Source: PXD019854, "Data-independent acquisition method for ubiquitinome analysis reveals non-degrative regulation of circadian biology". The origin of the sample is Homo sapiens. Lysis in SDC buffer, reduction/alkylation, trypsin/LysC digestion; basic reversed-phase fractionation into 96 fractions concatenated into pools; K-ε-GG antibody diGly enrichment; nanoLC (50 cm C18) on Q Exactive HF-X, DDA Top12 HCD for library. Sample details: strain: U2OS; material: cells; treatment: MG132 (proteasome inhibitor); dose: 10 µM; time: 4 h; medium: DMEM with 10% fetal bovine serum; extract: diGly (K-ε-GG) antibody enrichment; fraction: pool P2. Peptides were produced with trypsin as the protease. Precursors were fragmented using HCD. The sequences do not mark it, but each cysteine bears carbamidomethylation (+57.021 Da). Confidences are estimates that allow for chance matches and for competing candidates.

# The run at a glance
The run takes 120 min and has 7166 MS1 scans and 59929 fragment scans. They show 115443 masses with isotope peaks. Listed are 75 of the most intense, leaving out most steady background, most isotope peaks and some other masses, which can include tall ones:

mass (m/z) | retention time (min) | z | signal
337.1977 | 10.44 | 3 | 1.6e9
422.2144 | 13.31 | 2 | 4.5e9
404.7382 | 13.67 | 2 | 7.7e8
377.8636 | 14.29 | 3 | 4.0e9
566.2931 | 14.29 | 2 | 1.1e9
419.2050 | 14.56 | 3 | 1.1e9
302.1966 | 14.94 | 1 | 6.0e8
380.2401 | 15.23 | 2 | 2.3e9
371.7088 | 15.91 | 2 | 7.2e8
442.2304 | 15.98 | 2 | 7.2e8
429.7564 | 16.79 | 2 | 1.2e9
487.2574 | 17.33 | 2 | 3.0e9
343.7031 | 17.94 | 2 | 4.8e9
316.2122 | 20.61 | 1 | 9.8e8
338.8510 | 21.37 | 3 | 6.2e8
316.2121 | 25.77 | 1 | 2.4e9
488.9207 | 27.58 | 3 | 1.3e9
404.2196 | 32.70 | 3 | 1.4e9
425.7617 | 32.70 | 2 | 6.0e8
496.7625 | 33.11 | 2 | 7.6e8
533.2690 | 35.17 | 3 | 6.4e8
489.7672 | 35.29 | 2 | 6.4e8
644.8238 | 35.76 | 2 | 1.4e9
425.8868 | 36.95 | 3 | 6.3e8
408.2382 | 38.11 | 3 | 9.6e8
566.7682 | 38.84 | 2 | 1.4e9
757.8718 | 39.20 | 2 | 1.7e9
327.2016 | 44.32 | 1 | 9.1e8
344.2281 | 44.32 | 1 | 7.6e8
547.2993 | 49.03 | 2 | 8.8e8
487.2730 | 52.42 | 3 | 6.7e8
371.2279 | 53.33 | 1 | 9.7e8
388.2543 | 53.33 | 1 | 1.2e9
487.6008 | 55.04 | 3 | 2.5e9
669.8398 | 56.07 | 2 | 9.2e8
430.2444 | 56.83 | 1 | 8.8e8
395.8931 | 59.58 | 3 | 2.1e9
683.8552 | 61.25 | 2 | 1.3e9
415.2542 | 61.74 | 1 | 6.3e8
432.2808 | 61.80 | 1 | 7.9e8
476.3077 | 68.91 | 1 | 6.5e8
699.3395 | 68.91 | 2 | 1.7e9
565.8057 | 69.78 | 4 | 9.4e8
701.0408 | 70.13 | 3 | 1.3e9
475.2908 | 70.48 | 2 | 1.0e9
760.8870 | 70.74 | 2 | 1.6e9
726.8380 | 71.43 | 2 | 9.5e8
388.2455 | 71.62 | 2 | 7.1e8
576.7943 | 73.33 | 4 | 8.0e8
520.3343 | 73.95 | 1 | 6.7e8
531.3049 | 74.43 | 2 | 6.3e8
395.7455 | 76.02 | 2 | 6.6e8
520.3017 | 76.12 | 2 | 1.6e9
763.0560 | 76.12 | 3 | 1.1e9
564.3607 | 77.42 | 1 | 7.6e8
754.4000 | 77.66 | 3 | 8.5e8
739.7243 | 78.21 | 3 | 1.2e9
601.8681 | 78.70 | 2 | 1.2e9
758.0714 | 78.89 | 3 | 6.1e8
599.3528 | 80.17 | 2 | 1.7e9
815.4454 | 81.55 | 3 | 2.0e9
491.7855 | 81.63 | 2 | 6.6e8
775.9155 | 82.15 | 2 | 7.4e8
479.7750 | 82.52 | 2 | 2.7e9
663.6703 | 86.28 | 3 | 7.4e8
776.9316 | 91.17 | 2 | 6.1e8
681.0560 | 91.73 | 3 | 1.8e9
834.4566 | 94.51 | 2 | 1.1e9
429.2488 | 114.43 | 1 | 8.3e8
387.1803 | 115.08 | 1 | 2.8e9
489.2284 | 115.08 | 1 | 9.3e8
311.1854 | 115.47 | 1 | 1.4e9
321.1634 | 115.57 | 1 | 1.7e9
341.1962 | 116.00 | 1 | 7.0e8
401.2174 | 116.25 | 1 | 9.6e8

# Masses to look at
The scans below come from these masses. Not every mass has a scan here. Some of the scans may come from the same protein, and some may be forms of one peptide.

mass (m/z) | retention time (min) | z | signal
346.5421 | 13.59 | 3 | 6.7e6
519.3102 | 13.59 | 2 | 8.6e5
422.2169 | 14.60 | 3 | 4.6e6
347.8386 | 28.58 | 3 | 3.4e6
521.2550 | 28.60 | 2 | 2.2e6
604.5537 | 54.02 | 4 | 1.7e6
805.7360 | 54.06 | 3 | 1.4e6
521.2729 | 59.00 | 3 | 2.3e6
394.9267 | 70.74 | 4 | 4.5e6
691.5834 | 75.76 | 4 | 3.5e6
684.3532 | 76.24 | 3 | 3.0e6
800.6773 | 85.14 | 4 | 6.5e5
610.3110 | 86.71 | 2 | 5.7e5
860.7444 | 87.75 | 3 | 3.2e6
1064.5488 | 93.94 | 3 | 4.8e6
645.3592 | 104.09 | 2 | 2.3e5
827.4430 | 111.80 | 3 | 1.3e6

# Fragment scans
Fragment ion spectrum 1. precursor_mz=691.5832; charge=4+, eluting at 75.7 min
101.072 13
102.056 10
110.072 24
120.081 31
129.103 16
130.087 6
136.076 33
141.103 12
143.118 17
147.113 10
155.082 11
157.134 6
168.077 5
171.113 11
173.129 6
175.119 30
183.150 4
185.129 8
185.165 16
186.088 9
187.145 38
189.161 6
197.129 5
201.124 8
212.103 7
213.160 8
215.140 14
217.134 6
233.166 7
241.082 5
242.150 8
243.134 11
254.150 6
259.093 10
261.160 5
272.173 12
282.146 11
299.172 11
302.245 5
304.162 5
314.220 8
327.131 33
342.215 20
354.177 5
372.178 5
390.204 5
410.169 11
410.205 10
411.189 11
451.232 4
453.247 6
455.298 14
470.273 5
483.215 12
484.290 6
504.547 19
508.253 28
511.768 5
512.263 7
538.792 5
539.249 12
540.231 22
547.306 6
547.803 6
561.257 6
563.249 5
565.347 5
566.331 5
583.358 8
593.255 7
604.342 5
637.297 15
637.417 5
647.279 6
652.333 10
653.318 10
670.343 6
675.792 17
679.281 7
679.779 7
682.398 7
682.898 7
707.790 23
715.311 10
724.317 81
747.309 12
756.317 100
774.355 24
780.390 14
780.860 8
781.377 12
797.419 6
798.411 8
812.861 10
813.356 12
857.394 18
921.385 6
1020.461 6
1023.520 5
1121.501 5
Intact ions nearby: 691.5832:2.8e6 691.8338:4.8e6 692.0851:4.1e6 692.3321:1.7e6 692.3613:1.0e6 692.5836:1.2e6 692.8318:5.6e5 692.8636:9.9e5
Top hit: QGLEELQK(+114.04)VLPGGDTYM(+15.99)HEGFER
Confidence: firm
From: Anthrax toxin receptor 1 (ANTXR1, Q9H6X2)
Assigned peaks: 175.119 (y1); 304.162 (y2); 451.232 (y3); 508.253 (y4); 637.297 (y5); 774.355 (y6); 921.385 (y7); 593.255 (y9++); 679.281 (y11++); 707.790 (y12++); 756.317 (y13++); 504.547 (y13+++); 812.861 (y14++); 186.088 (b2); 299.172 (b3); 670.343 (b6); 857.394 (y7-CH4SO); 1020.461 (y8-CH4SO); 1121.501 (y9-CH4SO); 561.257 (y9-CH4SO++); 647.279 (y11-CH4SO++); 675.792 (y12-CH4SO++); 724.317 (y13-CH4SO++); 747.309 (y13-H2O++); 780.860 (y14-CH4SO++); 168.077 (b2-H2O); 282.146 (b3-NH3); 410.205 (b4-H2O); 411.189 (b4-NH3); 539.249 (b5-H2O); 540.231 (b5-NH3); 652.333 (b6-H2O); 653.318 (b6-NH3); 780.390 (b7-H2O); 781.377 (b7-NH3); 1023.520 (b8-NH3); 511.768 (b8-H2O++); 512.263 (b8-NH3++); 101.072 (a1); 143.118 (internal-GL-CO); 155.082 (internal-PG); 171.113 (internal-GL); 185.165 (internal-VL-CO); 212.103 (internal-PGG); 213.160 (internal-VL); 215.140 (internal-LE-CO); 241.082 (internal-EE-H2O); 242.150 (internal-LQ); 243.134 (internal-LE); 259.093 (internal-EE); 314.220 (internal-K(+114.04)V-CO); 327.131 (internal-PGGD); 342.215 (internal-K(+114.04)V); 372.178 (internal-LEE); 455.298 (internal-K(+114.04)VL); 470.273 (internal-QK(+114.04)V); 484.290 (internal-LQK(+114.04)); 583.358 (internal-LQK(+114.04)V); 102.056 (imm(E)); 110.072 (imm(H)); 120.081 (imm(F)); 136.076 (imm(Y)); 679.779 (y11++ M+1); 813.356 (y14++ M+1)

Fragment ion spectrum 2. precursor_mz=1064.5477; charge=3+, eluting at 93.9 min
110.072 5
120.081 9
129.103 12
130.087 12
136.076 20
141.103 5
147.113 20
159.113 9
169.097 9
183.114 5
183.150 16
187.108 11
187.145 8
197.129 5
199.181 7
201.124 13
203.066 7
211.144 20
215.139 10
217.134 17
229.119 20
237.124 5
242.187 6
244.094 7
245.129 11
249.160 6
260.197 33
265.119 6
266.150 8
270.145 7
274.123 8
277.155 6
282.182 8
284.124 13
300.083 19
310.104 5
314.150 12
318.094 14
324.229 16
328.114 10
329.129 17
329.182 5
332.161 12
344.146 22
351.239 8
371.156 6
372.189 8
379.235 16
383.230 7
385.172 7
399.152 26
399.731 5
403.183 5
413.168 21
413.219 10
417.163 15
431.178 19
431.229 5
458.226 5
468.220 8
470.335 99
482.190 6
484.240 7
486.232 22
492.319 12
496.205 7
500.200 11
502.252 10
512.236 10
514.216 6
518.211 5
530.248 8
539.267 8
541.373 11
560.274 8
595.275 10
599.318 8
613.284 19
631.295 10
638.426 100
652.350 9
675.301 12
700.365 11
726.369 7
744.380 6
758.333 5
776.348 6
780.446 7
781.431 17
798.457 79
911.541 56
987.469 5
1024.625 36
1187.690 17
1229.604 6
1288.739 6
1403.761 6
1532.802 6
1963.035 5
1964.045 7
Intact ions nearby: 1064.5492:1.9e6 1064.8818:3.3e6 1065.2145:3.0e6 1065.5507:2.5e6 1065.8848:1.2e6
Top hit: IN(+0.98)DSVTLNEK(+114.04)PFSVEDTYLLCPAPILK
Confidence: good
From: Anthrax toxin receptor 1 (ANTXR1, Q9H6X2)
Assigned peaks: 147.113 (y1); 260.197 (y2); 187.145 (y3++); 470.335 (y4); 541.373 (y5); 638.426 (y6); 798.457 (y7); 399.731 (y7++); 911.541 (y8); 1024.625 (y9); 1187.690 (y10); 1288.739 (y11); 1403.761 (y12); 1532.802 (y13); 1963.035 (y17); 229.119 (b2); 344.146 (b3); 431.178 (b4); 530.248 (b5); 631.295 (b6); 744.380 (b7); 987.469 (b9); 1229.604 (b10); 129.103 (y1-H2O); 130.087 (y1-NH3); 242.187 (y2-H2O); 781.431 (y7-NH3); 413.168 (b4-H2O); 512.236 (b5-H2O); 613.284 (b6-H2O); 726.369 (b7-H2O); 201.124 (a2); 403.183 (a4); 502.252 (a5); 141.103 (internal-PA-CO); 159.113 (internal-SV-CO); 169.097 (internal-PA); 183.150 (internal-PI-CO); 187.108 (internal-SV); 197.129 (internal-TL-H2O); 203.066 (internal-DS); 211.144 (internal-PI); 215.139 (internal-TL); 217.134 (internal-PF-CO); 237.124 (internal-TY-CO); 244.094 (internal-NE); 245.129 (internal-PF); 249.160 (internal-YL-CO); 265.119 (internal-TY); 266.150 (internal-PAP); 274.123 (internal-LC); 277.155 (internal-YL); 282.182 (internal-API); 300.083 (internal-N(+0.98)DS-H2O); 314.150 (internal-PFS-H2O); 318.094 (internal-N(+0.98)DS); 324.229 (internal-PIL); 329.129 (internal-CPA); 329.182 (internal-TLN); 332.161 (internal-PFS); 372.189 (internal-EK(+114.04)); 379.235 (internal-PAPI); 417.163 (internal-N(+0.98)DSV); 431.229 (internal-PFSV); 458.226 (internal-TLNE); 468.220 (internal-NEK(+114.04)-H2O); 486.232 (internal-NEK(+114.04)); 492.319 (internal-PAPIL); 560.274 (internal-PFSVE); 599.318 (internal-LNEK(+114.04)); 675.301 (internal-PFSVED); 120.081 (imm(F)); 136.076 (imm(Y)); 1964.045 (y17 M+1)

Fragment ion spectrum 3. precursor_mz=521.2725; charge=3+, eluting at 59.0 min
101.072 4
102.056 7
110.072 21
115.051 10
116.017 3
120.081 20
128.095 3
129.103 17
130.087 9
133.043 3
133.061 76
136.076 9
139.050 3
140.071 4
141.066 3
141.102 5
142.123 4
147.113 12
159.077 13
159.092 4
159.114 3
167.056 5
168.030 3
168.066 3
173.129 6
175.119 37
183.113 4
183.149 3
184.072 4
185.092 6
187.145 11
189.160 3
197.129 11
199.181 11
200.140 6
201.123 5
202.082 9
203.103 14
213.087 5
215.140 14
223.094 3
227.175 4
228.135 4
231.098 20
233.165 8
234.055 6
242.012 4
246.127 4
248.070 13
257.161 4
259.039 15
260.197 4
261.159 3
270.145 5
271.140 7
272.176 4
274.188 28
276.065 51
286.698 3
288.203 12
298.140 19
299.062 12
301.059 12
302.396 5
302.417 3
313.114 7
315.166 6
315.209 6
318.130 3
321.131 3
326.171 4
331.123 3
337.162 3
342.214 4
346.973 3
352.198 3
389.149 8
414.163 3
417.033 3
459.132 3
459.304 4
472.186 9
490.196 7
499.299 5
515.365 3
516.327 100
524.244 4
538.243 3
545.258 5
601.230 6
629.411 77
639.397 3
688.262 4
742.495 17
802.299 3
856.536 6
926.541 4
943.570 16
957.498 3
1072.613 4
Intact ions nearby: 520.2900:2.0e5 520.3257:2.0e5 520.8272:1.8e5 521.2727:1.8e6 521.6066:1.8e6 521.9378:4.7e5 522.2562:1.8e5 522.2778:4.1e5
Top hit: DCLTESNLIK(+114.04)VR
Confidence: firm
From: Protein-glutamine gamma-glutamyltransferase 2 (TGM2, P21980)
Assigned peaks: 175.119 (y1); 274.188 (y2); 516.327 (y3); 629.411 (y4); 315.209 (y4++); 742.495 (y5); 856.536 (y6); 943.570 (y7); 1072.613 (y8); 276.065 (b2); 389.149 (b3); 490.196 (b4); 257.161 (y2-NH3); 499.299 (y3-NH3); 926.541 (y7-NH3); 472.186 (b4-H2O); 601.230 (b5-H2O); 688.262 (b6-H2O); 802.299 (b7-H2O); 248.070 (a2); 184.072 (internal-SN-H2O); 187.145 (internal-LT-CO); 197.129 (internal-LT-H2O); 199.181 (internal-LI-CO); 200.140 (internal-NL-CO); 202.082 (internal-SN); 203.103 (internal-TE-CO); 213.087 (internal-TE-H2O); 215.140 (internal-LT); 227.175 (internal-LI); 228.135 (internal-NL); 231.098 (internal-TE); 313.114 (internal-ESN-H2O); 315.166 (internal-SNL); 318.130 (internal-TES); 331.123 (internal-ESN); 342.214 (internal-K(+114.04)V); 102.056 (imm(E)); 133.043 (imm(C(cam)))

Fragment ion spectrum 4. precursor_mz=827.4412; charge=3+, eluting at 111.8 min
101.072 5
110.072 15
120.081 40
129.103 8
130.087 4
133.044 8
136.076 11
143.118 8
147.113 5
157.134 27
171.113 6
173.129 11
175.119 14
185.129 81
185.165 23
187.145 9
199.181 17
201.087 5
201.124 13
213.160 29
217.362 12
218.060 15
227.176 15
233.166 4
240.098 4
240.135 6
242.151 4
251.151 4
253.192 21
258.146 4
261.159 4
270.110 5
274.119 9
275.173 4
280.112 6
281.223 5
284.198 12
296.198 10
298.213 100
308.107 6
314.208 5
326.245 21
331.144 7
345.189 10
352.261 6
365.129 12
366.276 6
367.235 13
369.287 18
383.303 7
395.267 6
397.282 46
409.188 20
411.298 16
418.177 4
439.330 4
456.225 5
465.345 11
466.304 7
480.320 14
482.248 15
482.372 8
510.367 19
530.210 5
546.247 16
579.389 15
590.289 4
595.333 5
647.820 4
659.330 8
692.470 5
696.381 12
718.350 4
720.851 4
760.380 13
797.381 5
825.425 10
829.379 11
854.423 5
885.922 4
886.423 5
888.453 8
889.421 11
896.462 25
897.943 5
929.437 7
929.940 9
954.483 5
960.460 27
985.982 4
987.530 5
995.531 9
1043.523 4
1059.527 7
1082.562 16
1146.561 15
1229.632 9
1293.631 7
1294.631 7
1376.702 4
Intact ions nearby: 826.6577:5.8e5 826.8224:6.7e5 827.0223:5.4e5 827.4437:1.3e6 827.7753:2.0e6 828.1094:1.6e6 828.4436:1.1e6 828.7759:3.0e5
Top hit: ALLVLLSLGCFFSVAETLHSM(+15.99)R
Confidence: firm
From: WD repeat-containing protein 11 (WDR11, Q9BZH6)
Assigned peaks: 175.119 (y1); 409.188 (y3); 546.247 (y4); 659.330 (y5); 760.380 (y6); 889.421 (y7); 960.460 (y8); 1059.527 (y9); 1146.561 (y10); 1293.631 (y11); 720.851 (y12++); 829.379 (y14++); 885.922 (y15++); 929.437 (y16++); 985.982 (y17++); 185.129 (b2); 298.213 (b3); 397.282 (b4); 510.367 (b5); 345.189 (y3-CH4SO); 482.248 (y4-CH4SO); 595.333 (y5-CH4SO); 696.381 (y6-CH4SO); 825.425 (y7-CH4SO); 896.462 (y8-CH4SO); 995.531 (y9-CH4SO); 1082.562 (y10-CH4SO); 1229.632 (y11-CH4SO); 1376.702 (y12-CH4SO); 797.381 (y14-CH4SO++); 692.470 (b7-H2O); 157.134 (a2); 369.287 (a4); 482.372 (a5); 143.118 (internal-LG-CO); 171.113 (internal-LG); 173.129 (internal-LS-CO); 185.165 (internal-LV-CO); 199.181 (internal-LL-CO); 201.087 (internal-AE); 201.124 (internal-LS); 213.160 (internal-LV); 218.060 (internal-GC); 227.176 (internal-LL); 240.135 (internal-SLG-H2O); 251.151 (internal-LH); 258.146 (internal-SLG); 280.112 (internal-CF-CO); 296.198 (internal-LLS-H2O); 308.107 (internal-CF); 314.208 (internal-LLS); 326.245 (internal-LLV); 331.144 (internal-LGC); 365.129 (internal-GCF); 418.177 (internal-SLGC); 439.330 (internal-LLVL); 110.072 (imm(H)); 120.081 (imm(F)); 133.044 (imm(C(cam))); 886.423 (y15++ M+1); 929.940 (y16++ M+1); 1294.631 (y11 M+1)

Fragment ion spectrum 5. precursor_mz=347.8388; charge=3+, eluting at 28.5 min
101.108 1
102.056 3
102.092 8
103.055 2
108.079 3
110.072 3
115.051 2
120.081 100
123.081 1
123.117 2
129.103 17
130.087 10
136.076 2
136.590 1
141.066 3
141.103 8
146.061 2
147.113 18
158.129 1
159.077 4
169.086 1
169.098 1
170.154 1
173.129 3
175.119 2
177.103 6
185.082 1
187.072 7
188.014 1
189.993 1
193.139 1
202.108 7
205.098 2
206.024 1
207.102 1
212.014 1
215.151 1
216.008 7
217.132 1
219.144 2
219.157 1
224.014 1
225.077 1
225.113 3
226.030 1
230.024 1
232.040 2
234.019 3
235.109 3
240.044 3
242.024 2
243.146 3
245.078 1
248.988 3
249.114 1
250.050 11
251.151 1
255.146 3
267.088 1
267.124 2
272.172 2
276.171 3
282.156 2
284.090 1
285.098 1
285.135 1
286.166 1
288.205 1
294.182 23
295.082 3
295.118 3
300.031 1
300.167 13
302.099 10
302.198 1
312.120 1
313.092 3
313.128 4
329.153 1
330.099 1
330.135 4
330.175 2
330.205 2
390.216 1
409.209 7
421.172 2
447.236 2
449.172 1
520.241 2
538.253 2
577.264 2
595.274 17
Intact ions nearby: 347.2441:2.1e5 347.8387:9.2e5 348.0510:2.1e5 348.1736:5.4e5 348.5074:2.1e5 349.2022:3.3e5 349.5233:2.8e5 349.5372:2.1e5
Top hit: K(+114.04)GFGEDFK
Confidence: firm
From: Beta-hexosaminidase subunit alpha (HEXA, P06865)
Assigned peaks: 147.113 (y1); 294.182 (y2); 409.209 (y3); 538.253 (y4); 595.274 (y5); 267.124 (y7+++); 300.167 (b2); 447.236 (b3); 129.103 (y1-H2O); 130.087 (y1-NH3); 276.171 (y2-H2O); 520.241 (y4-H2O); 577.264 (y5-H2O); 282.156 (b2-H2O); 215.151 (a1); 272.172 (a2); 159.077 (internal-GE-CO); 177.103 (internal-GF-CO); 187.072 (internal-GE); 205.098 (internal-GF); 245.078 (internal-ED); 284.090 (internal-GED-H2O); 302.099 (internal-GED); 101.108 (imm(K)); 102.056 (imm(E)); 120.081 (imm(F))

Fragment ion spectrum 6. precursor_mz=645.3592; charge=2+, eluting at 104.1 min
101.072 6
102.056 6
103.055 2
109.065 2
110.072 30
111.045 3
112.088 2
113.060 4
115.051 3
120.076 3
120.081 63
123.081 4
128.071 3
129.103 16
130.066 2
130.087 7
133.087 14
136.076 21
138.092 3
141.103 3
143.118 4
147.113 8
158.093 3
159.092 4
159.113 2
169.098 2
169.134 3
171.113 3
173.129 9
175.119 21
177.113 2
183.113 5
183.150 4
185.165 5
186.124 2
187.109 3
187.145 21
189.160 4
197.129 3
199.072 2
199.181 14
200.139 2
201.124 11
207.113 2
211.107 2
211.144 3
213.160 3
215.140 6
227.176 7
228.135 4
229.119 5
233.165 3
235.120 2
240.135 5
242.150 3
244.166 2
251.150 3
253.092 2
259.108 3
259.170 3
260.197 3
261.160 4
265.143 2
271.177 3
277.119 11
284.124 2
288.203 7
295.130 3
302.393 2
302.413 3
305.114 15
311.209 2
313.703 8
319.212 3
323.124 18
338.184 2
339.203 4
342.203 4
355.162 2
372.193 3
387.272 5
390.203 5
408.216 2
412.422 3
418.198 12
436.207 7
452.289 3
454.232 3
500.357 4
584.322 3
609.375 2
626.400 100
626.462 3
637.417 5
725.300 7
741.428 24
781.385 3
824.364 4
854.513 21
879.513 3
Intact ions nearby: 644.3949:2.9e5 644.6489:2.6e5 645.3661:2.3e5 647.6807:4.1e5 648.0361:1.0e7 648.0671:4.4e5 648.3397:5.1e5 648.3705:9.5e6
Top hit: unknown

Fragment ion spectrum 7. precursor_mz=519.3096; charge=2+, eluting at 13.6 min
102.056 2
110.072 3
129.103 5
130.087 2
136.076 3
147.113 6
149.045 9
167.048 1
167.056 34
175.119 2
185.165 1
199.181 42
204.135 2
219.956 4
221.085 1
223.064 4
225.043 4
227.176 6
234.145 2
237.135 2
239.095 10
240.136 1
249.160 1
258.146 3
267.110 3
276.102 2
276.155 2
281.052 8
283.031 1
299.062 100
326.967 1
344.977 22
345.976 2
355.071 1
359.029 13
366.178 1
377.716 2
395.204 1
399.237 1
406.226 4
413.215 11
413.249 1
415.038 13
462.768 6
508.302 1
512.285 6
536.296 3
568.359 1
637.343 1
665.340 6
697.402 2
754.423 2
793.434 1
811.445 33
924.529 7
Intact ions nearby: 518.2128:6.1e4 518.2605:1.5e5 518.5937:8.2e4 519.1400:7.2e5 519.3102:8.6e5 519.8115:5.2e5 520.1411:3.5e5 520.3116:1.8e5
Top hit: IIGK(+114.04)VHEK
Confidence: firm
From: Protein FAM83D (FAM83D, Q9H4H8)
Assigned peaks: 147.113 (y1); 276.155 (y2); 413.215 (y3); 512.285 (y4); 754.423 (y5); 377.716 (y5++); 811.445 (y6); 406.226 (y6++); 924.529 (y7); 462.768 (y7++); 227.176 (b2); 129.103 (y1-H2O); 130.087 (y1-NH3); 258.146 (y2-H2O); 395.204 (y3-H2O); 793.434 (y6-H2O); 199.181 (a2); 366.178 (internal-VHE); 399.237 (internal-GK(+114.04)V); 413.249 (internal-IGK(+114.04)); 536.296 (internal-GK(+114.04)VH); 102.056 (imm(E)); 110.072 (imm(H))

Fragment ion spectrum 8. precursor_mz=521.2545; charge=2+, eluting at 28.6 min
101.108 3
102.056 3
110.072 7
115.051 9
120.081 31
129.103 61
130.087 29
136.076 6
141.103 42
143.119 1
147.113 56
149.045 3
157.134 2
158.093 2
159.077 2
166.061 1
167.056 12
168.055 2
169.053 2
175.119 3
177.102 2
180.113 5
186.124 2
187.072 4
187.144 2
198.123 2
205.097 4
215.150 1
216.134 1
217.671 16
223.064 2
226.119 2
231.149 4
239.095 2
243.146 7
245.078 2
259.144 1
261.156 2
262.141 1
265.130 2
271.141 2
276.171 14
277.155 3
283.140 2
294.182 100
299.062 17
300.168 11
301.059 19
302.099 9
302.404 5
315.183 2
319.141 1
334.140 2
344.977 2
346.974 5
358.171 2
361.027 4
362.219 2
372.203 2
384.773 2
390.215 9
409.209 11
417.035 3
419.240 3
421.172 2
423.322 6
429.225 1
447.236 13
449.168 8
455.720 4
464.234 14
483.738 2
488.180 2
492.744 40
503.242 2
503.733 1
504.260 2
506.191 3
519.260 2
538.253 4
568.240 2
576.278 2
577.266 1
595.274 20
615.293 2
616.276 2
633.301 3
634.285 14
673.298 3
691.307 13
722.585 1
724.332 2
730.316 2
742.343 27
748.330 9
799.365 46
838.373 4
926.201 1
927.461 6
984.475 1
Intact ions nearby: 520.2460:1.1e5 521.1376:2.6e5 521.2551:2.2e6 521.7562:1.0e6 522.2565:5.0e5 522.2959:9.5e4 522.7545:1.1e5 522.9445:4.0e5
The same neutral mass as scan 5, at another charge and at about the same time. Shared peaks include that scan's b2, b3, y1, y2, y3, y4 and y5.
Top hit: K(+114.04)GFGEDFK
Confidence: firm
From: Beta-hexosaminidase subunit alpha (HEXA, P06865)
Assigned peaks: 147.113 (y1); 294.182 (y2); 409.209 (y3); 538.253 (y4); 595.274 (y5); 742.343 (y6); 799.365 (y7); 300.168 (b2); 447.236 (b3); 504.260 (b4); 633.301 (b5); 748.330 (b6); 129.103 (y1-H2O); 130.087 (y1-NH3); 276.171 (y2-H2O); 277.155 (y2-NH3); 577.266 (y5-H2O); 724.332 (y6-H2O); 283.140 (b2-NH3); 429.225 (b3-H2O); 615.293 (b5-H2O); 616.276 (b5-NH3); 730.316 (b6-H2O); 215.150 (a1); 419.240 (a3); 159.077 (internal-GE-CO); 177.102 (internal-GF-CO); 187.072 (internal-GE); 205.097 (internal-GF); 245.078 (internal-ED); 302.099 (internal-GED); 334.140 (internal-FGE); 449.168 (internal-FGED); 101.108 (imm(K)); 102.056 (imm(E)); 120.081 (imm(F))

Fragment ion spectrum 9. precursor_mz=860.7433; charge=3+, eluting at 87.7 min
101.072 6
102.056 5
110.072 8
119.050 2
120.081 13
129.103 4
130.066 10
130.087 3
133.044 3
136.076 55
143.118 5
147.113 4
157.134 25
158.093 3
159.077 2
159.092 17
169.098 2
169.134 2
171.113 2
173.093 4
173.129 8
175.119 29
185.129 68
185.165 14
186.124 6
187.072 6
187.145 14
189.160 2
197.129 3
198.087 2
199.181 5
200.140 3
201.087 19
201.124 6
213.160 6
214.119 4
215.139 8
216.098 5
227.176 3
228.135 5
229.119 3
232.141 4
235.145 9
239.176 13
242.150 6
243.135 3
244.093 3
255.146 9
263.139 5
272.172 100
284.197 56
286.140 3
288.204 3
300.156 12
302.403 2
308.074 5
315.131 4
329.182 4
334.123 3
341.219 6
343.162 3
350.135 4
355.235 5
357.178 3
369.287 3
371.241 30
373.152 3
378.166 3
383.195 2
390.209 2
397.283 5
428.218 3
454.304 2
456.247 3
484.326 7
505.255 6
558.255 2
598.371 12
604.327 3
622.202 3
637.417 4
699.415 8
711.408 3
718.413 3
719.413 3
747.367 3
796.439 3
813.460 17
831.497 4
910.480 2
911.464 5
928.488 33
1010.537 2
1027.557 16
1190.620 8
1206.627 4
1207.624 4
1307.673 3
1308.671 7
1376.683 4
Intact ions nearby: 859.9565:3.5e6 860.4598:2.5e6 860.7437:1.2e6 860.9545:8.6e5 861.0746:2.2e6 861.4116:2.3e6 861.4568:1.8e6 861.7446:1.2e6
Top hit: ALVIGGEACM(+15.99)WGEYVDNTNLVPR
Confidence: firm
From: Beta-hexosaminidase subunit alpha (HEXA, P06865)
Assigned peaks: 175.119 (y1); 272.172 (y2); 371.241 (y3); 186.124 (y3++); 484.326 (y4); 598.371 (y5); 699.415 (y6); 813.460 (y7); 928.488 (y8); 1027.557 (y9); 1190.620 (y10); 1376.683 (y12); 185.129 (b2); 284.197 (b3); 397.283 (b4); 454.304 (b5); 711.408 (b8); 158.093 (y1-NH3); 255.146 (y2-NH3); 796.439 (y7-NH3); 910.480 (y8-H2O); 911.464 (y8-NH3); 1010.537 (y9-NH3); 157.134 (a2); 369.287 (a4); 143.118 (internal-IG-CO); 159.077 (internal-GE-CO); 169.134 (internal-VP-CO); 171.113 (internal-IG); 173.093 (internal-EA-CO); 185.165 (internal-LV-CO); 187.072 (internal-GE); 197.129 (internal-VP); 198.087 (internal-NT-H2O); 200.140 (internal-NL-CO); 201.087 (internal-EA); 213.160 (internal-LV); 216.098 (internal-NT); 228.135 (internal-NL); 235.145 (internal-YV-CO); 244.093 (internal-GGE); 263.139 (internal-YV); 308.074 (internal-CM(+15.99)); 315.131 (internal-GGEA); 329.182 (internal-TNL); 334.123 (internal-M(+15.99)W); 350.135 (internal-GEY); 357.178 (internal-IGGE); 373.152 (internal-WGE); 378.166 (internal-YVD); 102.056 (imm(E)); 133.044 (imm(C(cam))); 136.076 (imm(Y)); 159.092 (imm(W))

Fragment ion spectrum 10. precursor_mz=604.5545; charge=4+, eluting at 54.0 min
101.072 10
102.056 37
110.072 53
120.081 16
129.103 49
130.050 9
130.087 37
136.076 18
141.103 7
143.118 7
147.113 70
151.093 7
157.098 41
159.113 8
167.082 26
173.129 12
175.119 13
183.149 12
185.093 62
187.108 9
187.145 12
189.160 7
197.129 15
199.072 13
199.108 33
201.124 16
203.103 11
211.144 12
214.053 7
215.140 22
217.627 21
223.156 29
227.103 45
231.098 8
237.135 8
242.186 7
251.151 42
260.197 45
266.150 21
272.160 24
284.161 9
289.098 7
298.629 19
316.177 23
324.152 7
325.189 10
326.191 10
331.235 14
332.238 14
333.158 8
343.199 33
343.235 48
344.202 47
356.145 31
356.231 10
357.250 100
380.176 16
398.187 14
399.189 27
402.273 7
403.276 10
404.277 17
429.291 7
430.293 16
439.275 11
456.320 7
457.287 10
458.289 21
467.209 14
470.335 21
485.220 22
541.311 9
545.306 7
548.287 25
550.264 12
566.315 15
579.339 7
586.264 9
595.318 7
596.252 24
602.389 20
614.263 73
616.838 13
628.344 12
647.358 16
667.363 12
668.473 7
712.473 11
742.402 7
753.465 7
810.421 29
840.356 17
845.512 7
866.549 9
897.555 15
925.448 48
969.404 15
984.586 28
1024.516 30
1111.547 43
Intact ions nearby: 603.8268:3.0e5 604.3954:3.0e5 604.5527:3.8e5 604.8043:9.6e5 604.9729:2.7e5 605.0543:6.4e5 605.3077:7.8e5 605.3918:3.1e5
Top hit: HIM(+15.99)SEPEEITTM(+15.99)SGQK(+114.04)LPLK
Confidence: firm
From: Cleavage and polyadenylation specificity factor subunit 3 (CPSF3, Q9UKF6)
Assigned peaks: 147.113 (y1); 260.197 (y2); 357.250 (y3); 470.335 (y4); 712.473 (y5); 897.555 (y7); 984.586 (y8); 566.315 (y9++); 616.838 (y10++); 667.363 (y11++); 251.151 (b2); 398.187 (b3); 485.220 (b4); 614.263 (b5); 840.356 (b7); 969.404 (b8); 129.103 (y1-H2O); 130.087 (y1-NH3); 242.186 (y2-H2O); 380.176 (b3-H2O); 467.209 (b4-H2O); 550.264 (b5-CH4SO); 596.252 (b5-H2O); 298.629 (b5-H2O++); 223.156 (a2); 586.264 (a5); 356.145 (internal-EPE); 541.311 (internal-GQK(+114.04)L); 101.072 (imm(Q)); 102.056 (imm(E)); 110.072 (imm(H))

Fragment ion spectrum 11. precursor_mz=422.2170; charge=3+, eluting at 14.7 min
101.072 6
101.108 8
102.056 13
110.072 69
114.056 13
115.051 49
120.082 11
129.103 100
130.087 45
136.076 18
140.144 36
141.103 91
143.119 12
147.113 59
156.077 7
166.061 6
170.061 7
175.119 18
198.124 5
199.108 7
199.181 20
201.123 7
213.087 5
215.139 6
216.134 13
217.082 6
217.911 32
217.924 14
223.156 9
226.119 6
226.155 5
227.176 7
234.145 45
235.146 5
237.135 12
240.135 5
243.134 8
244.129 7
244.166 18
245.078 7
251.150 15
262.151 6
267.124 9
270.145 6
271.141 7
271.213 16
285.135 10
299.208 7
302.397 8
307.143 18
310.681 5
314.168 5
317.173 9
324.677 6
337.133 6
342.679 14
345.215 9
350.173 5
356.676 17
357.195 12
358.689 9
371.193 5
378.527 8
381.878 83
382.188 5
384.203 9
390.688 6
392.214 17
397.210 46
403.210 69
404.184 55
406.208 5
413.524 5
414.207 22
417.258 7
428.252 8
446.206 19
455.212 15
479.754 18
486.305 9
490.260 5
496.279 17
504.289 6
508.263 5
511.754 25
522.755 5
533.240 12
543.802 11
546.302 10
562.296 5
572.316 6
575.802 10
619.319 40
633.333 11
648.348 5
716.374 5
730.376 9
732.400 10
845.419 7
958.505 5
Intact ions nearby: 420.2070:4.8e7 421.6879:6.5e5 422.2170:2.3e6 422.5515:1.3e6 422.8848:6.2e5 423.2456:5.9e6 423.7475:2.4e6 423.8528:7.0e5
Top hit: K(+114.04)LEM(+15.99)HVYSK
Confidence: firm
From: Cleavage and polyadenylation specificity factor subunit 3 (CPSF3, Q9UKF6)
Assigned peaks: 147.113 (y1); 234.145 (y2); 397.210 (y3); 199.108 (y3++); 496.279 (y4); 633.333 (y5); 317.173 (y5++); 390.688 (y6++); 455.212 (y7++); 511.754 (y8++); 129.103 (y1-H2O); 130.087 (y1-NH3); 216.134 (y2-H2O); 716.374 (y6-CH4SO); 358.689 (y6-CH4SO++); 845.419 (y7-CH4SO); 446.206 (y7-H2O++); 958.505 (y8-CH4SO); 479.754 (y8-CH4SO++); 350.173 (internal-VYS); 101.108 (imm(K)); 102.056 (imm(E)); 110.072 (imm(H)); 136.076 (imm(Y))

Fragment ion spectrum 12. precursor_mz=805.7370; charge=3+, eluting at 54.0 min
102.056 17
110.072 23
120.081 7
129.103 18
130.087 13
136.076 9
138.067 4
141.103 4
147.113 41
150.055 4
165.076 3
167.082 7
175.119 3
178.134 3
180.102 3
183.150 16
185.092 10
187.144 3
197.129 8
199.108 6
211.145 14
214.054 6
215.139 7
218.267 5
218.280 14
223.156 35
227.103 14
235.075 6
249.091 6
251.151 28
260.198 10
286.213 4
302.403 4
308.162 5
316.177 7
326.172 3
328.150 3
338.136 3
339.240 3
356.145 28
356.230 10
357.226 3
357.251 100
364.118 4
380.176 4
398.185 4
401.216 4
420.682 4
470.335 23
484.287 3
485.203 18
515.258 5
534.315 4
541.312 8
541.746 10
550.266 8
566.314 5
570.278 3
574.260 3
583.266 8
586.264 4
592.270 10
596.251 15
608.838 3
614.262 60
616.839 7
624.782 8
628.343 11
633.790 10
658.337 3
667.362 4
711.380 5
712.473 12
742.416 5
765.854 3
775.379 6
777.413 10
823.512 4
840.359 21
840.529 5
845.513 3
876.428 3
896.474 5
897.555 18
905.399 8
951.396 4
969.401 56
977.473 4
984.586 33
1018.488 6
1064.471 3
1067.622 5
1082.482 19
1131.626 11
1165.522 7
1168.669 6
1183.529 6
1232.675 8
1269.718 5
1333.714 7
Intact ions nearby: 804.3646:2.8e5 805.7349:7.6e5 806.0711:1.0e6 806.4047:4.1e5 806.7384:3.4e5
Same neutral mass as scan 10, in a different charge state and at about the same time. Recurring here: that scan's y3, y4, y5, y7, y8, y9++, y10++ and y11++.
Top hit: HIM(+15.99)SEPEEITTM(+15.99)SGQK(+114.04)LPLK
Confidence: firm
From: Cleavage and polyadenylation specificity factor subunit 3 (CPSF3, Q9UKF6)
Assigned peaks: 147.113 (y1); 260.198 (y2); 357.251 (y3); 470.335 (y4); 712.473 (y5); 840.529 (y6); 897.555 (y7); 984.586 (y8); 1131.626 (y9); 566.314 (y9++); 1232.675 (y10); 616.839 (y10++); 1333.714 (y11); 667.362 (y11++); 251.151 (b2); 398.185 (b3); 614.262 (b5); 840.359 (b7); 420.682 (b7++); 969.401 (b8); 485.203 (b8++); 1082.482 (b9); 541.746 (b9++); 1183.529 (b10); 592.270 (b10++); 129.103 (y1-H2O); 130.087 (y1-NH3); 339.240 (y3-H2O); 823.512 (y6-NH3); 484.287 (y8-NH3++); 1067.622 (y9-CH4SO); 534.315 (y9-CH4SO++); 1168.669 (y10-CH4SO); 1269.718 (y11-CH4SO); 380.176 (b3-H2O); 550.266 (b5-CH4SO); 596.251 (b5-H2O); 905.399 (b8-CH4SO); 951.396 (b8-H2O); 1018.488 (b9-CH4SO); 1064.471 (b9-H2O); 1165.522 (b10-H2O); 583.266 (b10-H2O++); 633.790 (b11-H2O++); 223.156 (a2); 586.264 (a5); 183.150 (internal-LP-CO); 187.144 (internal-IT-CO); 197.129 (internal-IT-H2O); 199.108 (internal-EP-CO); 211.145 (internal-LP); 215.139 (internal-IT); 227.103 (internal-EP); 235.075 (internal-M(+15.99)S); 249.091 (internal-TM(+15.99)); 338.136 (internal-EPE-H2O); 356.145 (internal-EPE); 356.230 (internal-K(+114.04)L); 364.118 (internal-M(+15.99)SE); 515.258 (internal-SGQK(+114.04)); 541.312 (internal-GQK(+114.04)L); 570.278 (internal-PEEIT); 102.056 (imm(E)); 110.072 (imm(H))

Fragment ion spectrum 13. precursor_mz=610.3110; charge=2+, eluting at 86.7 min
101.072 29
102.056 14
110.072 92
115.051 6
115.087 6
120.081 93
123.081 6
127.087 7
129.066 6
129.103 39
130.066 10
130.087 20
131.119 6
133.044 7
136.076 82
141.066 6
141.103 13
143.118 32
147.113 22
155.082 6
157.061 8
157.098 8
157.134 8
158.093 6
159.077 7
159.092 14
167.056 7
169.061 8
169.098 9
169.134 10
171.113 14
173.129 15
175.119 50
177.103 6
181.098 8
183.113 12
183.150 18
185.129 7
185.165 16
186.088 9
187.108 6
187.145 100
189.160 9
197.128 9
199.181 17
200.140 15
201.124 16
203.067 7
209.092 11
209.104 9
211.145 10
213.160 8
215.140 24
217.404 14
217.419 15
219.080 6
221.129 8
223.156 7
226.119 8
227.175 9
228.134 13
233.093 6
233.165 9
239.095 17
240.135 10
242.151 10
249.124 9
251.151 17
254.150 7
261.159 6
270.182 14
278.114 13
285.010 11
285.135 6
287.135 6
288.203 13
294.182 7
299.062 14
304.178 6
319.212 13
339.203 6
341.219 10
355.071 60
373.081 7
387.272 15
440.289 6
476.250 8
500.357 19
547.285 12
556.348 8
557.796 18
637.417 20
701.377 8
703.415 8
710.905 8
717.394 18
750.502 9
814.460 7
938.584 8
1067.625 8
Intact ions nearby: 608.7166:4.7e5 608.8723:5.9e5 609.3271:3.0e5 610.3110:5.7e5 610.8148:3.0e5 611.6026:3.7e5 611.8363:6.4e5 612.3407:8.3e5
Top hit: no peptide assigned

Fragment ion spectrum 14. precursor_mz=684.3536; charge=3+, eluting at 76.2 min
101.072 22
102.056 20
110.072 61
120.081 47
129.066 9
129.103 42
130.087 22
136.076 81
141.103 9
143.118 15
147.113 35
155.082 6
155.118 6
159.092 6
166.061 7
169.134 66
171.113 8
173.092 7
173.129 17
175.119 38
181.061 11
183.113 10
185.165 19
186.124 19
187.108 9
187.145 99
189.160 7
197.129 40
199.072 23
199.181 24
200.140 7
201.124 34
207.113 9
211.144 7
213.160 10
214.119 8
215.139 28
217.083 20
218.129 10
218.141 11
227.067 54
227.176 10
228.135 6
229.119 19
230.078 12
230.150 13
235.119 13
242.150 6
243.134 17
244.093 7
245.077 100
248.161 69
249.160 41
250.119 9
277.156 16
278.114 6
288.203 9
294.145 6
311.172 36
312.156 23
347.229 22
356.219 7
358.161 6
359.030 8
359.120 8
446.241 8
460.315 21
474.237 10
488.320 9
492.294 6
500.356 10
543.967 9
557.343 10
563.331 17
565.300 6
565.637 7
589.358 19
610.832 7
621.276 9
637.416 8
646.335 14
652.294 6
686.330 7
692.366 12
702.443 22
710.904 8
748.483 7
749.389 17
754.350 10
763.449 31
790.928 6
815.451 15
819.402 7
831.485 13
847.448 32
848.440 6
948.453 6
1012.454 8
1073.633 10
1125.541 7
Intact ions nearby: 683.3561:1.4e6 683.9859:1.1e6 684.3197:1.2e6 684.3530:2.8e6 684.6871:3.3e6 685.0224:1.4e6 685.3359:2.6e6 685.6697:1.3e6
Top hit: EDIPVNYM(+15.99)K(+114.04)ELELVTK
Confidence: firm
From: Beta-hexosaminidase subunit alpha (HEXA, P06865)
Assigned peaks: 147.113 (y1); 248.161 (y2); 347.229 (y3); 460.315 (y4); 589.358 (y5); 702.443 (y6); 831.485 (y7); 1073.633 (y8); 610.832 (y9++); 692.366 (y10++); 749.389 (y11++); 847.448 (y13++); 565.300 (y13+++); 245.077 (b2); 358.161 (b3); 129.103 (y1-H2O); 130.087 (y1-NH3); 230.150 (y2-H2O); 815.451 (y13-CH4SO++); 227.067 (b2-H2O); 102.056 (a1); 217.083 (a2); 311.172 (internal-PVN); 356.219 (internal-LEL); 474.237 (internal-PVNY); 621.276 (internal-PVNYM(+15.99)); 136.076 (imm(Y)); 565.637 (y13+++ M+1)

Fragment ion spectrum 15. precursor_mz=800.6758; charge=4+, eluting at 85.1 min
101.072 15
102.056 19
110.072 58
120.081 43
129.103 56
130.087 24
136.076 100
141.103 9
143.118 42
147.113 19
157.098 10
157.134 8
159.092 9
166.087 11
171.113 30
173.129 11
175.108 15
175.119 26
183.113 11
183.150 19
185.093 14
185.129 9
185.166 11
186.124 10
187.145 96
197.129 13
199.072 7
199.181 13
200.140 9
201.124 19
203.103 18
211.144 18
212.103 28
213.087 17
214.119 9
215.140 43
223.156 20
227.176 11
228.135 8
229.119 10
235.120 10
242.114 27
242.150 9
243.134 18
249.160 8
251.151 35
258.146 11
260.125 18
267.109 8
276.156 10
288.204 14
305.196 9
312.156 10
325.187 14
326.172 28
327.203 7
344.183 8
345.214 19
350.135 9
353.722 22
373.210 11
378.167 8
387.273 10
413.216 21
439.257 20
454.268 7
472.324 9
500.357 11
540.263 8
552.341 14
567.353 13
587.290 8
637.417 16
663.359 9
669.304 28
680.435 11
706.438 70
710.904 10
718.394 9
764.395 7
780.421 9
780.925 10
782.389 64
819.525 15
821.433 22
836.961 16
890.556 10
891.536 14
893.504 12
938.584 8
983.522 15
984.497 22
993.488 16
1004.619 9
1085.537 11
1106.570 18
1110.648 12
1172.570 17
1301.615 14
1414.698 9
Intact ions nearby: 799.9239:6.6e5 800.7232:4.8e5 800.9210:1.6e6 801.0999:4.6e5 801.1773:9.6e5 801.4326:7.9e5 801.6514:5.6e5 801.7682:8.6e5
Top hit: HLM(+15.99)AAEIPNIKPDILIIESTYGTHIHEK
Confidence: firm
From: Cleavage and polyadenylation specificity factor subunit 3 (CPSF3, Q9UKF6)
Assigned peaks: 147.113 (y1); 276.156 (y2); 413.216 (y3); 663.359 (y5); 821.433 (y7); 984.497 (y8); 1085.537 (y9); 1172.570 (y10); 1301.615 (y11); 1414.698 (y12); 983.522 (y17++); 251.151 (b2); 540.263 (b5); 669.304 (b6); 782.389 (b7); 993.488 (b9); 1106.570 (b10); 780.421 (b14++); 836.961 (b15++); 893.504 (b16++); 129.103 (y1-H2O); 130.087 (y1-NH3); 258.146 (y2-H2O); 718.394 (b7-CH4SO); 223.156 (a2); 325.187 (internal-IPN); 326.172 (internal-PDI); 439.257 (internal-PDIL); 454.268 (internal-IKPD); 552.341 (internal-PDILI); 102.056 (imm(E)); 110.072 (imm(H)); 136.076 (imm(Y)); 780.925 (b14++ M+1)

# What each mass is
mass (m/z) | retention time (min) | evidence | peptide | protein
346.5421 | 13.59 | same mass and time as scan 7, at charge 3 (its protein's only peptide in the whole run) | IIGK(+114.04)VHEK | FAM83D (rests on one peptide)
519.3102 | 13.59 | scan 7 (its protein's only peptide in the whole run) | IIGK(+114.04)VHEK | FAM83D (rests on one peptide)
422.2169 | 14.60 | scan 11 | K(+114.04)LEM(+15.99)HVYSK | CPSF3
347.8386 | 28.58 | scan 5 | K(+114.04)GFGEDFK | HEXA
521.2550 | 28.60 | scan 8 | K(+114.04)GFGEDFK | HEXA
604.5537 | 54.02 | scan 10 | HIM(+15.99)SEPEEITTM(+15.99)SGQK(+114.04)LPLK | CPSF3
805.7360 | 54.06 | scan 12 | HIM(+15.99)SEPEEITTM(+15.99)SGQK(+114.04)LPLK | CPSF3
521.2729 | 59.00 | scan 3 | DCLTESNLIK(+114.04)VR | TGM2
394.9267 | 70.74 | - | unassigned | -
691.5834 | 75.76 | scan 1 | QGLEELQK(+114.04)VLPGGDTYM(+15.99)HEGFER | ANTXR1
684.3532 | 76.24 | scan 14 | EDIPVNYM(+15.99)K(+114.04)ELELVTK | HEXA
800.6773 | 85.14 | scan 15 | HLM(+15.99)AAEIPNIKPDILIIESTYGTHIHEK | CPSF3
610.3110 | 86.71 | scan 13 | unassigned | -
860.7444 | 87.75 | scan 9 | ALVIGGEACM(+15.99)WGEYVDNTNLVPR | HEXA
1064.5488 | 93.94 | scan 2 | IN(+0.98)DSVTLNEK(+114.04)PFSVEDTYLLCPAPILK | ANTXR1
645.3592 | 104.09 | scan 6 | unassigned | -
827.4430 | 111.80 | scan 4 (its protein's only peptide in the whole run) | ALLVLLSLGCFFSVAETLHSM(+15.99)R | WDR11 (rests on one peptide)

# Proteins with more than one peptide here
- Scans 1 and 2: 2 peptides of Anthrax toxin receptor 1 (ANTXR1, Q9H6X2). These scans cover residues 104-126 and 261-287 of its 564 residues.
- Scans 5, 8, 9 and 14: 3 peptides of Beta-hexosaminidase subunit alpha (HEXA, P06865). These scans cover residues 342-349, 394-409 and 450-472 of its 529 residues.
- Scans 10, 11, 12 and 15: 3 peptides of Cleavage and polyadenylation specificity factor subunit 3 (CPSF3, Q9UKF6). These scans cover residues 187-214, 366-385 and 604-612 of its 684 residues.